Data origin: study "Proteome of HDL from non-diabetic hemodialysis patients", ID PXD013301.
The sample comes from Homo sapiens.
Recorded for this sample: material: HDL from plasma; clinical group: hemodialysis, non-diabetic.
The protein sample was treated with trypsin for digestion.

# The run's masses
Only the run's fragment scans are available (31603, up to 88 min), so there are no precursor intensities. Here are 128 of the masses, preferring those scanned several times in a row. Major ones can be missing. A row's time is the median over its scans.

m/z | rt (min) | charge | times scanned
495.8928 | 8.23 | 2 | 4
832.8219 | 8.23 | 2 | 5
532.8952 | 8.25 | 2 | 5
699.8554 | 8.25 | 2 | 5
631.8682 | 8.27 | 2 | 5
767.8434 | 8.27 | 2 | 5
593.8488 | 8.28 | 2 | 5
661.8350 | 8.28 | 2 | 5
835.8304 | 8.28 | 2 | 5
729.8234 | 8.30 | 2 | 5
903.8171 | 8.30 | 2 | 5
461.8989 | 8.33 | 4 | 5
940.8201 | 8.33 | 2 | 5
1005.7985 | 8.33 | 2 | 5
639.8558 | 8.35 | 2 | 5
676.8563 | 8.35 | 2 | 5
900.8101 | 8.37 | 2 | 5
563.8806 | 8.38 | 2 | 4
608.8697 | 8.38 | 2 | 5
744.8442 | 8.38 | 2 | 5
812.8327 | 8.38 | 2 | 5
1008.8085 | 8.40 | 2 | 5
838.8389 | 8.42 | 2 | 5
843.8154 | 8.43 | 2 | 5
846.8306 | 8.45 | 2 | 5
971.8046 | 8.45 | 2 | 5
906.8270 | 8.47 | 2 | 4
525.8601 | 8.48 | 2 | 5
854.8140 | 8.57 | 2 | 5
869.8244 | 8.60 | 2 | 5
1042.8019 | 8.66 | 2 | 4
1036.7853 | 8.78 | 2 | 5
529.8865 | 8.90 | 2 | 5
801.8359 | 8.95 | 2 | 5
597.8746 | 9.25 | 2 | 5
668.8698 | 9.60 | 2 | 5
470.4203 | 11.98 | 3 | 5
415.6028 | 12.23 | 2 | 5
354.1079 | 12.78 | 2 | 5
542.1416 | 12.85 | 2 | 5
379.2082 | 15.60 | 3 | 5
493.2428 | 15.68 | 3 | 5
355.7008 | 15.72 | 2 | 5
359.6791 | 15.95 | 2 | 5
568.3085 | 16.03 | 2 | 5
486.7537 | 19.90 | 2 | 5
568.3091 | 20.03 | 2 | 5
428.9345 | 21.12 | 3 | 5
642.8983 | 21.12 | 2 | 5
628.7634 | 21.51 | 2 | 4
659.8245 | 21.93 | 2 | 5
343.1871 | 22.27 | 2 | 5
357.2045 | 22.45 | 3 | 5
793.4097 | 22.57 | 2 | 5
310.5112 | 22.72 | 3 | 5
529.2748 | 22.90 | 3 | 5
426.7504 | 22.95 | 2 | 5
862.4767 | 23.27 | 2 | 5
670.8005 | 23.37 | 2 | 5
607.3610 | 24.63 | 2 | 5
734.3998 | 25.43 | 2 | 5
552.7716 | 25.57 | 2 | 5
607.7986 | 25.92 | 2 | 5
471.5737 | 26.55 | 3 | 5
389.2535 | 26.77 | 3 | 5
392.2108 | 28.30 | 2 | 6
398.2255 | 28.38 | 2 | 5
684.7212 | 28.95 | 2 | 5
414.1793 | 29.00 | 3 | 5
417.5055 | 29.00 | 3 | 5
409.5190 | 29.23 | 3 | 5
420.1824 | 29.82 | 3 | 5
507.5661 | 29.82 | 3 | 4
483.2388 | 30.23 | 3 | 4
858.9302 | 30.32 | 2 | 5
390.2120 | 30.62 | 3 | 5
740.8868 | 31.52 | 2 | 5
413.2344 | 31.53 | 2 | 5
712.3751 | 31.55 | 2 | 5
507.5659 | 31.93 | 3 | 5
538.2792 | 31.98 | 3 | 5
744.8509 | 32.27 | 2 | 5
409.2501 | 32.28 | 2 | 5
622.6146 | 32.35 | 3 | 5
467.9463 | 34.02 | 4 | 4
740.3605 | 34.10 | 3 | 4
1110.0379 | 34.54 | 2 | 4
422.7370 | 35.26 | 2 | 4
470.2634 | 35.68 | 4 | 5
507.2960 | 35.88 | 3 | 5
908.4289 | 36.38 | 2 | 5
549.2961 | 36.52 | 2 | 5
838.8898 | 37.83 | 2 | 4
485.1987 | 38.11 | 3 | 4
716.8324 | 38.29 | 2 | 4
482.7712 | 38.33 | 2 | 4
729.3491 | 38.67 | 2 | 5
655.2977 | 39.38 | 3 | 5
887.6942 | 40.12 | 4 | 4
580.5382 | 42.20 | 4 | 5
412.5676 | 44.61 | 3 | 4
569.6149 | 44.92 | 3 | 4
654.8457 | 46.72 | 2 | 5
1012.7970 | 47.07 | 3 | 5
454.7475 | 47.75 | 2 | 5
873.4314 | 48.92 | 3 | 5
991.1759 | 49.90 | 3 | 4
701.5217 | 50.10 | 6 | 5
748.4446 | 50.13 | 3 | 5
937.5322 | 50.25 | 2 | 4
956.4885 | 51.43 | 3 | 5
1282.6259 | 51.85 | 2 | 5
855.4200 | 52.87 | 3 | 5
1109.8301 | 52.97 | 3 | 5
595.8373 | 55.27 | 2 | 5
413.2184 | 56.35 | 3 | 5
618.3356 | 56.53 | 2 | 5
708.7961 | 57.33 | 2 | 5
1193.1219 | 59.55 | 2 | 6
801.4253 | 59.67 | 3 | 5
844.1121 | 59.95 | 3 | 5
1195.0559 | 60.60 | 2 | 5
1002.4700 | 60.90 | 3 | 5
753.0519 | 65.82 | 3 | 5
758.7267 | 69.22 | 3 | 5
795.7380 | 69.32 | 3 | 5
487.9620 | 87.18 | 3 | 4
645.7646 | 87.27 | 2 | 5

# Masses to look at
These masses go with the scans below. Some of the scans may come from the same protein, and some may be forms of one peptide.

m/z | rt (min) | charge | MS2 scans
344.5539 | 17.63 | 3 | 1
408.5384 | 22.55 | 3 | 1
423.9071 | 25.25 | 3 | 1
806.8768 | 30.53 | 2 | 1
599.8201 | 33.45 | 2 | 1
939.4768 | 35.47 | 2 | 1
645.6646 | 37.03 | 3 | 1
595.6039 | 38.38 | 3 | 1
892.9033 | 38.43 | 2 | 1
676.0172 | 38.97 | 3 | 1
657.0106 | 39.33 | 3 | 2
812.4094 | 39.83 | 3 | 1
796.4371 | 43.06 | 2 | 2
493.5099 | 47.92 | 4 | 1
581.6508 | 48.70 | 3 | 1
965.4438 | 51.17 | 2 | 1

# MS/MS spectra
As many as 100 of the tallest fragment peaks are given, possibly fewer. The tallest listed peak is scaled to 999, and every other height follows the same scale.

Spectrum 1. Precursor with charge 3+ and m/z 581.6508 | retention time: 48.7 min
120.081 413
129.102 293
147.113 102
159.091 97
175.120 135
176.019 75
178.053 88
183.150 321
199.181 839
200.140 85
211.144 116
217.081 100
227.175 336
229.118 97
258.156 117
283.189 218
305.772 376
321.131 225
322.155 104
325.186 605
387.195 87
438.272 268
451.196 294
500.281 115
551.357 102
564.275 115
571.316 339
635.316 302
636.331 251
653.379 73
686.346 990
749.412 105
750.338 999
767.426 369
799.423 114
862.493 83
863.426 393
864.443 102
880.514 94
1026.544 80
Plausible peptides: {"LLSEPINIIDALEM[Oxidation]R": "firm"}
Fragment annotation: y1 (175.120); y2 (322.155); y3 (451.196); y4 (564.275); y5 (635.316); y6 (750.338); y7 (863.426); b2 (227.175); b6 (653.379); b7 (767.426); b8 (880.514); y2-CH4SO (258.156); y3-CH4SO (387.195); y4-CH4SO (500.281); y5-CH4SO (571.316); y6-CH4SO (686.346); y7-CH4SO (799.423); b7-H2O (749.412); b8-H2O (862.493); a2 (199.181); internal-PI-CO (183.150); internal-PI (211.144); internal-SE (217.081); internal-ID (229.118); internal-PIN (325.186); internal-PINI (438.272); internal-PINII (551.357)

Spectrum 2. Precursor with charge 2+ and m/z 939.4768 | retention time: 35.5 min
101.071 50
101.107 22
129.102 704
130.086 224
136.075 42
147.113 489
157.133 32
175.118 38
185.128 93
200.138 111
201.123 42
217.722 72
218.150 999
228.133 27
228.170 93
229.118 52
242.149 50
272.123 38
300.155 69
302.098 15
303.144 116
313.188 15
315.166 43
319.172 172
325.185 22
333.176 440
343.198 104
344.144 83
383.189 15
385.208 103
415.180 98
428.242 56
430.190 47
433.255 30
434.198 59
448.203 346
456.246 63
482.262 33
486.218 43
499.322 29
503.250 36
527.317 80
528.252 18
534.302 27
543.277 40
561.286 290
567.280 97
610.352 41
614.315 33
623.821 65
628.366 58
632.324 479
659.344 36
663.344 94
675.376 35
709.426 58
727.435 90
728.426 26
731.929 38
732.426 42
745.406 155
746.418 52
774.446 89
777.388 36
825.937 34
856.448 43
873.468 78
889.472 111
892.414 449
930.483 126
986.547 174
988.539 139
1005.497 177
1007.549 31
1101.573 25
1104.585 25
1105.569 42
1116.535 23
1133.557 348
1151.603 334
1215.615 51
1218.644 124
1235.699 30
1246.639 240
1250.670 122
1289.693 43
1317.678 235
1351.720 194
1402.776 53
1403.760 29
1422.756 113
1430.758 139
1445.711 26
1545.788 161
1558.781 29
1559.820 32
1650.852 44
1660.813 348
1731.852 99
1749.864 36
Plausible peptides: {"YRITENDIQIALDDAK": "good"}
Fragment annotation: y1 (147.113); y2 (218.150); y3 (333.176); y4 (448.203); y5 (561.286); y6 (632.324); y7 (745.406); y8 (873.468); y9 (986.547); y10 (1101.573); y11 (1215.615); y13 (1445.711); y14 (1558.781); b3 (433.255); b4 (534.302); b5 (663.344); b6 (777.388); b7 (892.414); b8 (1005.497); b8 2+ (503.250); b9 (1133.557); b9 2+ (567.280); b10 (1246.639); b10 2+ (623.821); b11 (1317.678); b11 2+ (659.344); b12 (1430.758); b13 (1545.788); b14 (1660.813); b15 (1731.852); y1-H2O (129.102); y1-NH3 (130.086); y2-H2O (200.138); y2-NH3 (201.123); y3-H2O (315.166); y4-H2O (430.190); y5-H2O (543.277); y6-H2O (614.315); b2-NH3 (303.144); b9-NH3 (1116.535); a10 (1218.644); precursor-H2O 2+ (930.483); internal-IA-CO (157.133); internal-IA (185.128); internal-DI (229.118); internal-IQ (242.149); internal-ALD (300.155); internal-DDA (302.098); internal-QIA (313.188); internal-LDD (344.144); internal-ALDD (415.180); imm(Q) (101.071); imm(K) (101.107); imm(Y) (136.075)
Likely also present: VKDLATVYVDVLKDSGR, charge 2, m/z 939.52; its peaks: y1 (175.118); b2 (228.170); y3 (319.172); b3 (343.198); y4 (434.198); b5 (527.317); b6 (628.366); y6 (675.376); b7 (727.435); y7 (774.446); y8 (889.472); y9 (988.539); b10 (1104.585); y10 (1151.603); y11 (1250.670); y12 (1351.720); y13 (1422.756)

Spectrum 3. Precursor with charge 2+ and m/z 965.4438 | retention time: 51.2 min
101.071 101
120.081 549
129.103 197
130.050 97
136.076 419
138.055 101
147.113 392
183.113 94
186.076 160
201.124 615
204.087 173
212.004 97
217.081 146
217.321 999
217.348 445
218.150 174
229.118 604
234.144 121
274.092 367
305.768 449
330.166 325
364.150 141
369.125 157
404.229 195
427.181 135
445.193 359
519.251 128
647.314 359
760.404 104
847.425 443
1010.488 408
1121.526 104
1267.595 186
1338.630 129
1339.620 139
Plausible peptides: {"N[Deamidated]LTDFAEQYSIQDWAK": "firm"}
Fragment annotation: y1 (147.113); y2 (218.150); y3 (404.229); y4 (519.251); y5 (647.314); y6 (760.404); y7 (847.425); y8 (1010.488); y10 (1267.595); y11 (1338.630); b2 (229.118); b3 (330.166); b4 (445.193); y1-H2O (129.103); y9-NH3 (1121.526); b4-H2O (427.181); a2 (201.124); internal-TD (217.081); internal-TDF (364.150); imm(Q) (101.071); imm(F) (120.081); imm(Y) (136.076)

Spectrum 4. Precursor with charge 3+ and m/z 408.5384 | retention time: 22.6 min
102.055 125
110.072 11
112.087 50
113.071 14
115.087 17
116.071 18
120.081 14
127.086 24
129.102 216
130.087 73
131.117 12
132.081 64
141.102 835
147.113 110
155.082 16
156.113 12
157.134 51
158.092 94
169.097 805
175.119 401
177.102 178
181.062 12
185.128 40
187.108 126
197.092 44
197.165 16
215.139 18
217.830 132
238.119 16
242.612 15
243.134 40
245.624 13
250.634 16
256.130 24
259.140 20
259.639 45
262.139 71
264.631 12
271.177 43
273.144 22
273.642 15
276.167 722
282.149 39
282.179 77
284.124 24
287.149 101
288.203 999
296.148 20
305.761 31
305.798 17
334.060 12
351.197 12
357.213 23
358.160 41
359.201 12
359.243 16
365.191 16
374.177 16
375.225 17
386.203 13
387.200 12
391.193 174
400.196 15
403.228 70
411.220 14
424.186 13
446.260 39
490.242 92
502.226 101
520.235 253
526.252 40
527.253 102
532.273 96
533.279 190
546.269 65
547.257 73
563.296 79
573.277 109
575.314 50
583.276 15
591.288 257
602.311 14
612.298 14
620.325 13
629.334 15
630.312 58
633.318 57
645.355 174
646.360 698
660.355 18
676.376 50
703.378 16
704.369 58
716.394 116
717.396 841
Plausible peptides: {"FRE[Carbamidomethyl]TLEDTR": "fair", "[Carbamidomethyl]-FRETLEDTR": "speculative"}
Fragment annotation under the best match: y1 (175.119); y2 (276.167); y3 (391.193); y4 (520.235); y5 (633.318); b3 (490.242); b3 2+ (245.624); b4 (591.288); b4 2+ (296.148); b5 (704.369); y1-NH3 (158.092); y2-NH3 (259.140); y4-H2O (502.226); b2-NH3 (287.149); b4-H2O (573.277); a4 (563.296); a5 (676.376); internal-LED (358.160); imm(E) (102.055); imm(R-NH3) (112.087); imm(F) (120.081)

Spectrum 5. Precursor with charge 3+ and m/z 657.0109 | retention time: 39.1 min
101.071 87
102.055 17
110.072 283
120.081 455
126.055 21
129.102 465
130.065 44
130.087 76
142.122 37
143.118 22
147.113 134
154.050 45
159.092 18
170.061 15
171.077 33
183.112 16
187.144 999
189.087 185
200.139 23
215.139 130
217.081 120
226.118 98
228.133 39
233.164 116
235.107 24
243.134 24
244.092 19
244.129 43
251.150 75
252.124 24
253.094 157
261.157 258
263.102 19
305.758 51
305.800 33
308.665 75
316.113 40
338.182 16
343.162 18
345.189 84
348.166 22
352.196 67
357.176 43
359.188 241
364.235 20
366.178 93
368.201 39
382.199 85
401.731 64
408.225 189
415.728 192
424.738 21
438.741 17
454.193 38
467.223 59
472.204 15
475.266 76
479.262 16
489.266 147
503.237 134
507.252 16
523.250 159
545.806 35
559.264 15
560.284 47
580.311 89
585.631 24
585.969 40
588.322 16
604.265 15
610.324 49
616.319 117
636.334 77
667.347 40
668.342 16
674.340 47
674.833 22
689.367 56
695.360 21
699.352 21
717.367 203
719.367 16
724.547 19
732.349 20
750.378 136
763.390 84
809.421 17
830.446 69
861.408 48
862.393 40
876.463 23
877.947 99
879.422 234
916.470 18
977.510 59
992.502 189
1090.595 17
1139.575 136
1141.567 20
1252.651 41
Plausible peptides: {"TIHDLHLFIENIDFNK": "firm"}
Fragment annotation: y1 (147.113); y2 (261.157); y3 (408.225); y4 (523.250); y5 (636.334); y6 (750.378); y7 (879.422); y8 (992.502); y9 (1139.575); y10 (1252.651); y11 2+ (695.360); y13 2+ (809.421); y14 2+ (877.947); y14 3+ (585.631); b2 (215.139); b3 (352.196); b4 (467.223); b5 (580.311); b6 (717.367); b6 2+ (359.188); b7 (830.446); b7 2+ (415.728); b8 (977.510); b8 2+ (489.266); b9 (1090.595); b9 2+ (545.806); b10 2+ (610.324); b11 2+ (667.347); y1-H2O (129.102); y1-NH3 (130.087); y2-NH3 (244.129); y7-H2O (861.408); y7-NH3 (862.393); b6-H2O (699.352); a2 (187.144); a6 (689.367); internal-NI-CO (200.139); internal-NI (228.133); internal-DF-CO (235.107); internal-IE (243.134); internal-EN (244.092); internal-IH (251.150); internal-HD (253.094); internal-DF (263.102); internal-NID (343.162); internal-IEN (357.176); internal-LHL (364.235); internal-IHD (366.178); internal-ENID (472.204); internal-IHDL (479.262); internal-HDLH (503.237); imm(E) (102.055); imm(H) (110.072); imm(F) (120.081); y14 3+ iso1 (585.969)

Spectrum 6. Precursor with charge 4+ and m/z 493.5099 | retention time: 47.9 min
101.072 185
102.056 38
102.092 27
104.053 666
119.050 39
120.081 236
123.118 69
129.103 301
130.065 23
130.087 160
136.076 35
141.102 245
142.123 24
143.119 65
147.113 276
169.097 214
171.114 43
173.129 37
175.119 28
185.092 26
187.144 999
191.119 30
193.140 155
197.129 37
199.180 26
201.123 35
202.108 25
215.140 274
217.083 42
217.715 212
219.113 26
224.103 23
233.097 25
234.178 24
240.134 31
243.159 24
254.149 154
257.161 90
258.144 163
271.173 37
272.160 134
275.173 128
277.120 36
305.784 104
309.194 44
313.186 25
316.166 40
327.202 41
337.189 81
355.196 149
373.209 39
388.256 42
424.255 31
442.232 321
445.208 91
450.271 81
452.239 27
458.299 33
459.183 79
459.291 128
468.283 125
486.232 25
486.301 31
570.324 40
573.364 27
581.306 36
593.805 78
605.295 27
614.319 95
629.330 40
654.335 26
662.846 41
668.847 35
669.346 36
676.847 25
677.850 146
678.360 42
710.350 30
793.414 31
Plausible peptides: {"TILGTMPAFEVSLQALQK plus an aluminium ion in place of three protons (+23.958 Da), site not determined": "good"}
Fragment annotation: y1 (147.113); y2 (275.173); y3 (388.256); y4 (459.291); y10 2+ (593.805); y11 2+ (629.330); y12 2+ (677.850); b2 (215.140); b5 (486.301); y1-H2O (129.103); y1-NH3 (130.087); y2-H2O (257.161); y2-NH3 (258.144); y5-NH3 (570.324); y12-H2O 2+ (668.847); y12-NH3 2+ (669.346); b2-H2O (197.129); b5-H2O (468.283); a2 (187.144); a5 (458.299); internal-PA-CO (141.102); internal-LG-CO (143.119); internal-PA (169.097); internal-LG (171.114); internal-SL-CO (173.129); internal-AF-CO (191.119); internal-SL (201.123); internal-AF (219.113); internal-TM (233.097); internal-LGT-H2O (254.149); internal-LGT (272.160); internal-LQA (313.186); internal-PAF (316.166); imm(Q) (101.072); imm(M) (104.053); imm(F) (120.081)

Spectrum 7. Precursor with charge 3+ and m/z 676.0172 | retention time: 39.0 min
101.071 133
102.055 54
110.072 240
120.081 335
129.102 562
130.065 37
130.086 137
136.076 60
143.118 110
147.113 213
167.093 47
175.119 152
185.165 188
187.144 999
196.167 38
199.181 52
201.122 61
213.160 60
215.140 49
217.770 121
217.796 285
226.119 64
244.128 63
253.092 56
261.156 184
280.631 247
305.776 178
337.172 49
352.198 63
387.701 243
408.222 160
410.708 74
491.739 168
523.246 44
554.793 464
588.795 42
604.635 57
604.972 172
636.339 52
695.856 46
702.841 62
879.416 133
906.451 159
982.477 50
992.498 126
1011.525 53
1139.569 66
Compared with scan 5, this peptide measures about 57.02 Da heavier. Recurring here: that scan's y1, y2, y3, y4, y5, y7, y8 and y9. Moved by the same mass, divided by the ion's charge: that scan's b6 2+ to 387.701, b11 2+ to 695.856, y14 2+ to 906.451, y14 3+ to 604.635.
Plausible peptides: {"TIHDLH[Carbamidomethyl]LFIENIDFNK": "tentative", "TIHD[Carbamidomethyl]LHLFIENIDFNK": "speculative"}
Fragment annotation under the best match: y1 (147.113); y2 (261.156); y3 (408.222); y4 (523.246); y5 (636.339); y7 (879.416); y8 (992.498); y9 (1139.569); y14 2+ (906.451); y14 3+ (604.635); b2 (215.140); b3 (352.198); b6 2+ (387.701); b11 2+ (695.856); y1-H2O (129.102); y1-NH3 (130.086); y2-NH3 (244.128); a2 (187.144); internal-HD (253.092); imm(E) (102.055); imm(H) (110.072); imm(F) (120.081)

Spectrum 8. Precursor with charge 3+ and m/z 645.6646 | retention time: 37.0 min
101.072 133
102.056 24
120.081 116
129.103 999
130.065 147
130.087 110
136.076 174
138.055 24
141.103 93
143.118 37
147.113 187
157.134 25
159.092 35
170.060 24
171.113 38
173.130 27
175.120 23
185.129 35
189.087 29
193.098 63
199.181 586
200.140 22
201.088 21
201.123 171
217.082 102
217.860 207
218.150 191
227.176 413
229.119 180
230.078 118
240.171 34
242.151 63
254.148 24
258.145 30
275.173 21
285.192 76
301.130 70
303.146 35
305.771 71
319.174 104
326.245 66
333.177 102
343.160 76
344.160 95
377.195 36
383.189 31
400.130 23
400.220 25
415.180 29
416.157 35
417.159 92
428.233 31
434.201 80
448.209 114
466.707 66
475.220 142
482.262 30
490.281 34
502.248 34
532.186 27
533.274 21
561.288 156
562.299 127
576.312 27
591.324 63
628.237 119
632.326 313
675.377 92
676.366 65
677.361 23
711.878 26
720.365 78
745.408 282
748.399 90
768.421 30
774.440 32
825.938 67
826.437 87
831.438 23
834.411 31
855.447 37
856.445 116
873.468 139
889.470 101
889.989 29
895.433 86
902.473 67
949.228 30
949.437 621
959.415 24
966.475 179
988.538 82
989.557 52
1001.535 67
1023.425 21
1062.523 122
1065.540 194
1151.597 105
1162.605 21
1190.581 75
Compared with scan 2, this peptide measures about 57.03 Da heavier. Shared peaks include that scan's y1, y2, y3, y4, y5, y6, y7 and y8. Moved by the same mass: that scan's b3 to 490.281, b4 to 591.324, b5 to 720.365, b6 to 834.411, b7 to 949.437.
Plausible peptides: {"[Carbamidomethyl]-YRITENDIQIALDDAK": "fair"}
Fragment annotation: y1 (147.113); y2 (218.150); y3 (333.177); y4 (448.209); y5 (561.288); y6 (632.326); y7 (745.408); y8 (873.468); b2 (377.195); b3 (490.281); b4 (591.324); b5 (720.365); b6 (834.411); b7 (949.437); b7 2+ (475.220); b8 (1062.523); b9 (1190.581); y1-H2O (129.103); y1-NH3 (130.087); y2-H2O (200.140); y2-NH3 (201.123); y8-NH3 (856.445); y8-H2O 2+ (428.233); b7-NH3 2+ (466.707); a1 (193.098); internal-NDI (343.160); internal-ALDD (415.180); imm(Q) (101.072); imm(E) (102.056); imm(Y) (136.076)

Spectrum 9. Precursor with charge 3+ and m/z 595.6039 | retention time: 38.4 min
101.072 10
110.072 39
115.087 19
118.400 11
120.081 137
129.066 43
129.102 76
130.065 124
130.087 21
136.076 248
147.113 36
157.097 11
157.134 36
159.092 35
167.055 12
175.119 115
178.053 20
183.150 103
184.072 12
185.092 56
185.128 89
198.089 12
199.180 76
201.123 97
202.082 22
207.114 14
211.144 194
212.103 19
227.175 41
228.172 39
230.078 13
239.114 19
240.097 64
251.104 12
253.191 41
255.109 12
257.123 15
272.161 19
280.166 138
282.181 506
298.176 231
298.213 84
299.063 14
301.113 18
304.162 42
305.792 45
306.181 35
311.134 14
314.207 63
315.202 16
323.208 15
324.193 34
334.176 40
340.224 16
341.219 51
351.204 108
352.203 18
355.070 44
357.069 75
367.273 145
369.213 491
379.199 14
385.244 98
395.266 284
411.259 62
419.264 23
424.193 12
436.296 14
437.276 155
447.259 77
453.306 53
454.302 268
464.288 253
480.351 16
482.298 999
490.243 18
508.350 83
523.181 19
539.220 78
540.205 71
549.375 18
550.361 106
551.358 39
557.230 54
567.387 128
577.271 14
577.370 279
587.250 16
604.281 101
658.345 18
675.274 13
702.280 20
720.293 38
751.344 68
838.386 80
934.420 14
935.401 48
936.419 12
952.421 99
Plausible peptides: {"QQANDYLNSFNWER": "firm"}
Fragment annotation: y1 (175.119); y2 (304.162); y3 (490.243); y4 (604.281); y5 (751.344); y6 (838.386); y7 (952.421); b2 (257.123); b5 (557.230); b6 (720.293); y4-NH3 (587.250); y7-H2O (934.420); y7-NH3 (935.401); b2-H2O (239.114); b2-NH3 (240.097); b3-NH3 (311.134); b4-H2O (424.193); b5-H2O (539.220); b5-NH3 (540.205); b6-H2O (702.280); a1 (101.072); imm(F) (120.081); imm(Y) (136.076); imm(W) (159.092)

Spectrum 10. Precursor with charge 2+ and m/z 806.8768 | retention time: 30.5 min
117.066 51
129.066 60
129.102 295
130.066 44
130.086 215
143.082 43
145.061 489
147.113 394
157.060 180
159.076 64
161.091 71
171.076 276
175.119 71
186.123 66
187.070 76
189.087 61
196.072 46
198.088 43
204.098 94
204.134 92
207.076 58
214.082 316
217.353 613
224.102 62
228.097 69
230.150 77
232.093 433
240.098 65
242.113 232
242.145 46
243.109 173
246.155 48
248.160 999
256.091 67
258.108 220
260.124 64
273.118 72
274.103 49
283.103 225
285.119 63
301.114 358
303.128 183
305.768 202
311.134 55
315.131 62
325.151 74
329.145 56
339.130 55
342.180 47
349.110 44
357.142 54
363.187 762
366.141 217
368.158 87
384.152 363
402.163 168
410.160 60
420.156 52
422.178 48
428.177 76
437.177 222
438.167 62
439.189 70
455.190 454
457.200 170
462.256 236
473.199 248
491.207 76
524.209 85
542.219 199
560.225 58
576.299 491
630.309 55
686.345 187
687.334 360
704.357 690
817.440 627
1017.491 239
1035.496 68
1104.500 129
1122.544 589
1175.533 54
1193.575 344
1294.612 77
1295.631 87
Plausible peptides: {"SGSSTASW[Dioxidation]IQNVDTK": "good"}
Fragment annotation: y1 (147.113); y2 (248.160); y3 (363.187); y4 (462.256); y5 (576.299); y6 (704.357); y7 (817.440); y9 (1122.544); y10 (1193.575); b2 (145.061); b3 (232.093); b6 (491.207); y1-H2O (129.102); y1-NH3 (130.086); y2-H2O (230.150); y6-H2O (686.345); y6-NH3 (687.334); y8-H2O (1017.491); b3-H2O (214.082); b4-H2O (301.114); b5-H2O (402.163); b6-H2O (473.199); b7-H2O (560.225); a2 (117.066); a3 (204.098); internal-AS (159.076); internal-ST-CO (161.091); internal-ST-H2O (171.076); internal-ST (189.087); internal-STA-H2O (242.113); internal-QN (243.109); internal-STA (260.124); internal-NVD (329.145)

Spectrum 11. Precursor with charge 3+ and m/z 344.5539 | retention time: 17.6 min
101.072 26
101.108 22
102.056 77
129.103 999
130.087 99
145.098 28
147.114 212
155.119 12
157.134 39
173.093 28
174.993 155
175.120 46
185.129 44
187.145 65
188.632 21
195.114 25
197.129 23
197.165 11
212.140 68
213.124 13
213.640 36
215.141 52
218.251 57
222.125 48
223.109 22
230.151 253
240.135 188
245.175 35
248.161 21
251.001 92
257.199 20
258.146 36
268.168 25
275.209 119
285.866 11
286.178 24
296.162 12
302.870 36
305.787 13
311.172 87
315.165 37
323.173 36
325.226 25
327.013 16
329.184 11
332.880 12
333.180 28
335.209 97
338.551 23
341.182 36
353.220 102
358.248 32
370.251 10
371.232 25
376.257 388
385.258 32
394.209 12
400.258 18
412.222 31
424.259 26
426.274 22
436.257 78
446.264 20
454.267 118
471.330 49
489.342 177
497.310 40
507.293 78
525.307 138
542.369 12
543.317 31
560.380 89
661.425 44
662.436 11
Plausible peptides: {"EKLTALTKK": "firm"}
Fragment annotation: y1 (147.114); y2 (275.209); y3 (376.257); y3 2+ (188.632); y4 (489.342); y4 2+ (245.175); y5 (560.380); y6 (661.425); b2 (258.146); b3 (371.232); b5 (543.317); y1-H2O (129.103); y1-NH3 (130.087); y2-H2O (257.199); y3-H2O (358.248); y4-H2O (471.330); y5-H2O (542.369); b2-H2O (240.135); b3-H2O (353.220); b4-H2O (454.267); b5-H2O (525.307); a1 (102.056); a2 (230.151); precursor-H2O 3+ (338.551); internal-TA-CO (145.098); internal-AL-CO (157.134); internal-TA (173.093); internal-AL (185.129); internal-LT-CO (187.145); internal-LT-H2O (197.129); internal-LT (215.141); internal-LTA-H2O (268.168); internal-LTA (286.178); imm(K) (101.108)

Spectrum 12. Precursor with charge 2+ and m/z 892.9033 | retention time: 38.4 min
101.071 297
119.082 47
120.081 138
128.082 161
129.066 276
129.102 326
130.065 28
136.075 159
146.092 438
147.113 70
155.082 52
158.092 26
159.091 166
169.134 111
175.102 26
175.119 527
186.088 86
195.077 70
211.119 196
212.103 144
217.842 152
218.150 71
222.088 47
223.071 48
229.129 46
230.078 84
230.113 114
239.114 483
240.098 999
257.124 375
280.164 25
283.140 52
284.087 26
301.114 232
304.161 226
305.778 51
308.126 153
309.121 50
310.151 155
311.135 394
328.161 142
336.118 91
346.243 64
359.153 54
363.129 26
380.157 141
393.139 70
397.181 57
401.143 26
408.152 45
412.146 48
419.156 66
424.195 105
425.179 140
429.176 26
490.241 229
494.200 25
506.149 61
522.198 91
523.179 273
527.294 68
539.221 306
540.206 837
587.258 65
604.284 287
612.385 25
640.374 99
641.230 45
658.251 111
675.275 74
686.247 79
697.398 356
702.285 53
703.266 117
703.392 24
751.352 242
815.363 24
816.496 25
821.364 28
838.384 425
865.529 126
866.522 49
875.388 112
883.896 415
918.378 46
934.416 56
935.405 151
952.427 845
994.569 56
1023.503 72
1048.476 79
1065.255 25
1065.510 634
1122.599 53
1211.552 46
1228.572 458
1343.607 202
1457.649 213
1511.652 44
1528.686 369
Same neutral mass as scan 9, at another charge and at about the same time. Recurring here: that scan's b2, y1, y2, y3, y4, y5, y6 and y7.
Plausible peptides: {"QQANDYLNSFNWER": "firm"}
Fragment annotation: y1 (175.119); y2 (304.161); y3 (490.241); y4 (604.284); y5 (751.352); y6 (838.384); y7 (952.427); y8 (1065.510); y9 (1228.572); y10 (1343.607); y11 (1457.649); y12 (1528.686); b2 (257.124); b3 (328.161); y1-NH3 (158.092); y4-NH3 (587.258); y6-NH3 (821.364); y7-H2O (934.416); y7-NH3 (935.405); y8-NH3 (1048.476); y9-NH3 (1211.552); y12-NH3 (1511.652); b2-H2O (239.114); b2-NH3 (240.098); b3-H2O (310.151); b3-NH3 (311.135); b4-H2O (424.195); b4-NH3 (425.179); b5-H2O (539.221); b5-NH3 (540.206); b6-H2O (702.285); b6-NH3 (703.266); b7-H2O (815.363); a1 (101.071); a2 (229.129); precursor-H2O 2+ (883.896); internal-AN (186.088); internal-ND (230.078); internal-AND (301.114); internal-NDY (393.139); internal-QAND (429.176); imm(F) (120.081); imm(Y) (136.075); imm(W) (159.091)

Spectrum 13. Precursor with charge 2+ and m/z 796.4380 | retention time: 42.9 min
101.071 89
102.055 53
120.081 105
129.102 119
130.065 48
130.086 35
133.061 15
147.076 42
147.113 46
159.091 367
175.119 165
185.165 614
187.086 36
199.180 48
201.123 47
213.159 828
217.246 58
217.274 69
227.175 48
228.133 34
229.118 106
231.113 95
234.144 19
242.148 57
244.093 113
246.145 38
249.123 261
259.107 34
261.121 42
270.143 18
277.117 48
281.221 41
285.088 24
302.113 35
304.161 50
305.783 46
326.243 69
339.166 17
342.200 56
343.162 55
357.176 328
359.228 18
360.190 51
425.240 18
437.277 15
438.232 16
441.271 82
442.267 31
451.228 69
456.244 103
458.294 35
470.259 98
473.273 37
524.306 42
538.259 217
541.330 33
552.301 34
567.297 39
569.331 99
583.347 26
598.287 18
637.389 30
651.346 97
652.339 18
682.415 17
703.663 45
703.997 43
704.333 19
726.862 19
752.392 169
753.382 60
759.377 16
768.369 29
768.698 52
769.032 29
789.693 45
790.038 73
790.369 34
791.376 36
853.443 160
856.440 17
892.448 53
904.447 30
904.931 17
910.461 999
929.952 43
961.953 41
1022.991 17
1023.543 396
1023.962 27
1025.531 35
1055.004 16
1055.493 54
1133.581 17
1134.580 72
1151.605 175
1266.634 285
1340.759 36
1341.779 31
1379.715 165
Plausible peptides: {"VLLDQLGTTISFER": "firm"}
Fragment annotation: y1 (175.119); y2 (304.161); y3 (451.228); y4 (538.259); y5 (651.346); y6 (752.392); y7 (853.443); y8 (910.461); y9 (1023.543); y10 (1151.605); y11 (1266.634); y12 (1379.715); b2 (213.159); b3 (326.243); b4 (441.271); b5 (569.331); b6 (682.415); y8-H2O (892.448); y10-NH3 (1134.580); y10-H2O 2+ (567.297); b5-NH3 (552.301); a2 (185.165); a5 (541.330); internal-LL-CO (199.180); internal-IS (201.123); internal-LL (227.175); internal-LD (229.118); internal-QL (242.148); internal-DQ (244.093); internal-FE-CO (249.123); internal-FE-H2O (259.107); internal-FE (277.117); internal-LLD (342.200); internal-LDQ (357.176); internal-LLDQ (470.259); imm(Q) (101.071); imm(E) (102.055); imm(F) (120.081)

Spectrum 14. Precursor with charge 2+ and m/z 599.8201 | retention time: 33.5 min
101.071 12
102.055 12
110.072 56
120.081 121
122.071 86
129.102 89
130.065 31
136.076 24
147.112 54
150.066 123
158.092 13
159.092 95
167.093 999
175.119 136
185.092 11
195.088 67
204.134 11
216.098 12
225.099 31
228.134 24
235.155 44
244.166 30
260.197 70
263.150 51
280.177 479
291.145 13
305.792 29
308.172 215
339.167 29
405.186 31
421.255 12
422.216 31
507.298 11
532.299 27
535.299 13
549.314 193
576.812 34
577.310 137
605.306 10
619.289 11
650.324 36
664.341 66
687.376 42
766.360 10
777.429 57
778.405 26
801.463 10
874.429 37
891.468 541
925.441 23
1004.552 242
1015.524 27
Plausible peptides: {"H[Carbamidomethyl]INIDQFVR": "tentative", "[Carbamidomethyl]-HINIDQFVR": "speculative"}
Fragment annotation under the best match: y1 (175.119); y3 (421.255); y4 (549.314); y5 (664.341); y6 (777.429); y7 (891.468); y8 (1004.552); b2 (308.172); b3 (422.216); b4 (535.299); b5 (650.324); y1-NH3 (158.092); b3-NH3 (405.186); a1 (167.093); a2 (280.177); internal-IN (228.134); imm(Q) (101.071); imm(H) (110.072); imm(F) (120.081)

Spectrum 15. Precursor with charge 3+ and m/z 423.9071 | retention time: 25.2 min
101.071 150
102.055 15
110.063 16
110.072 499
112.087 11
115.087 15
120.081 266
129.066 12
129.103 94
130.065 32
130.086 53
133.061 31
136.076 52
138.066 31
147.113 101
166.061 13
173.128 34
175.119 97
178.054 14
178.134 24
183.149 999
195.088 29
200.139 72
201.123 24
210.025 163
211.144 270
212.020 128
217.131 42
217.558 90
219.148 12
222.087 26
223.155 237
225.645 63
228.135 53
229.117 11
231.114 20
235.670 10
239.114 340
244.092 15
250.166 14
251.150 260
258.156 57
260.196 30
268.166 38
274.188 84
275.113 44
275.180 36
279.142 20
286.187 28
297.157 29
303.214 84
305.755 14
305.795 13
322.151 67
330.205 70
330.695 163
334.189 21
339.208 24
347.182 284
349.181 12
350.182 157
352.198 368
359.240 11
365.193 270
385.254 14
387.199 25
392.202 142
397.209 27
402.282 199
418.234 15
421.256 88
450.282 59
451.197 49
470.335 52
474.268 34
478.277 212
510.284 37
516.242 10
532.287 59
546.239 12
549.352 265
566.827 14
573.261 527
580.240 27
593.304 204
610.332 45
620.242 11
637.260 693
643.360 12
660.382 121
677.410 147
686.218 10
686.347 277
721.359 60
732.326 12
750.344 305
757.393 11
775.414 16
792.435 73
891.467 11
Plausible peptides: {"HINIDQFVRK": "firm"}
Fragment annotation: y1 (147.113); y2 (303.214); y3 (402.282); y4 (549.352); y4 2+ (275.180); y5 (677.410); y5 2+ (339.208); y6 (792.435); y8 2+ (510.284); y9 2+ (566.827); b2 (251.150); b3 (365.193); b4 (478.277); b5 (593.304); b5 2+ (297.157); b6 (721.359); y1-H2O (129.103); y1-NH3 (130.086); y2-NH3 (286.187); y3-NH3 (385.254); y5-NH3 (660.382); y5-NH3 2+ (330.695); y6-NH3 (775.414); b3-H2O (347.182); a2 (223.155); a4 (450.282); precursor-NH3 3+ (418.234); imm(Q) (101.071); imm(H) (110.072); imm(R-NH3) (112.087); imm(F) (120.081)

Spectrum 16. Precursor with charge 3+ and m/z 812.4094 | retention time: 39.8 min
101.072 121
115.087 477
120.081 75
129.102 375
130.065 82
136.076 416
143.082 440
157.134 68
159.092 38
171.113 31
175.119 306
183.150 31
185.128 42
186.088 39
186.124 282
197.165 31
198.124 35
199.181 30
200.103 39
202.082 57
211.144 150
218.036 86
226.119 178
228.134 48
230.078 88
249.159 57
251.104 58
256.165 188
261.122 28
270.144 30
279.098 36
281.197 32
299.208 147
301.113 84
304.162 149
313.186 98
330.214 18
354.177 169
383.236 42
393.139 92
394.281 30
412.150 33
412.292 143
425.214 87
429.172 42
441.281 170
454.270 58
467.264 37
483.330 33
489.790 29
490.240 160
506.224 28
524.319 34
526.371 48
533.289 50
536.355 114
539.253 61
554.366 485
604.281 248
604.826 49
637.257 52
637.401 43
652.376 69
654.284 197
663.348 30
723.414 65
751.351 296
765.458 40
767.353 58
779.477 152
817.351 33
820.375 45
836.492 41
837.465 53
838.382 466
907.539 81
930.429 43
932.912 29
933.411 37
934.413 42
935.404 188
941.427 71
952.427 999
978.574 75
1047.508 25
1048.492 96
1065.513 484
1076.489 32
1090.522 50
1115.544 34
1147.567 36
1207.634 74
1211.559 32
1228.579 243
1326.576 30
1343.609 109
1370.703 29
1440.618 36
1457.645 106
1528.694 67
Against scan 12, this peptide measures about 650.41 Da heavier. Shared peaks include scan 12's y5, y6, y7, y8, y9, y10, y11 and y12. Moved by the same mass: scan 12's b2 to 907.539 (b9 here), b3 to 978.574 (b10 here).
Plausible peptides: {"AALGKLPQQANDYLNSFNWER": "firm"}
Fragment annotation: y1 (175.119); y2 (304.162); y3 (490.240); y4 (604.281); y5 (751.351); y6 (838.382); y7 (952.427); y8 (1065.513); y9 (1228.579); y10 (1343.609); y11 (1457.645); y12 (1528.694); y15 2+ (941.427); y18 2+ (1090.522); b2 (143.082); b3 (256.165); b4 (313.186); b5 (441.281); b6 (554.366); b8 (779.477); b9 (907.539); b9 2+ (454.270); b10 (978.574); b10 2+ (489.790); b12 (1207.634); b13 (1370.703); y6-H2O (820.375); y7-H2O (934.413); y7-NH3 (935.404); y8-H2O (1047.508); y8-NH3 (1048.492); y9-NH3 (1211.559); y10-NH3 (1326.576); y11-NH3 (1440.618); y15-NH3 2+ (932.912); b6-H2O (536.355); a2 (115.087); a6 (526.371); internal-AL-CO (157.134); internal-LG (171.113); internal-LP-CO (183.150); internal-AL (185.128); internal-AN (186.088); internal-GK (186.124); internal-PQ-CO (198.124); internal-QA (200.103); internal-NS (202.082); internal-LP (211.144); internal-PQ (226.119); internal-LN (228.134); internal-ND (230.078); internal-DY-CO (251.104); internal-DY (279.098); internal-LGK (299.208); internal-AND (301.113); internal-PQQ (354.177); internal-NDY (393.139); internal-LGKL (412.292); internal-PQQA (425.214); internal-QAND (429.172); internal-LPQQ (467.264); internal-NDYL (506.224); internal-PQQAND (654.284); imm(Q) (101.072); imm(F) (120.081); imm(Y) (136.076); imm(W) (159.092); y15-NH3 2+ iso1 (933.411)

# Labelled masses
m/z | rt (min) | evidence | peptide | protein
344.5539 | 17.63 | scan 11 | EKLTALTKK | APOB
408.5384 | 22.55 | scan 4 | FRE[Carbamidomethyl]TLEDTR (uncertain) | APOB, if the peptide is right
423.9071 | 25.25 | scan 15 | HINIDQFVRK | APOB
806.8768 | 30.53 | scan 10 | SGSSTASW[Dioxidation]IQNVDTK | APOB
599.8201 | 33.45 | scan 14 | H[Carbamidomethyl]INIDQFVR (site uncertain) | APOB
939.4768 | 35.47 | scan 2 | YRITENDIQIALDDAK | APOB
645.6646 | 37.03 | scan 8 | [Carbamidomethyl]-YRITENDIQIALDDAK (uncertain) | APOB, if the peptide is right
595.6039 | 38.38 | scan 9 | QQANDYLNSFNWER | APOB
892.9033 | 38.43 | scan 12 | QQANDYLNSFNWER | APOB
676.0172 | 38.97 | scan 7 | TIHDLH[Carbamidomethyl]LFIENIDFNK (uncertain) | APOB, if the peptide is right
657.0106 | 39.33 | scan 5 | TIHDLHLFIENIDFNK | APOB
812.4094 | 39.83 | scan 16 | AALGKLPQQANDYLNSFNWER | APOB
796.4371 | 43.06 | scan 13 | VLLDQLGTTISFER | APOB
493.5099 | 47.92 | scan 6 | TILGTMPAFEVSLQALQK with an aluminium ion in place of three protons (+23.958 Da) (unlocalised) | APOB
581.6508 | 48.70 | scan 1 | LLSEPINIIDALEM[Oxidation]R | APOB
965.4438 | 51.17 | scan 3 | N[Deamidated]LTDFAEQYSIQDWAK | APOB

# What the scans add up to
- Scans 1, 2, 3, 5, 6, 9, 10, 11, 12, 13, 14, 15 and 16: 12 peptides of Apolipoprotein B-100 (APOB, P04114). These scans cover residues 2029-2043, 2101-2110, 2113-2133, 2140-2164, 2225-2255, 2296-2309, 2560-2575 and 2592-2609 of its 4563 residues. Scans 4, 7 and 8 may belong here too.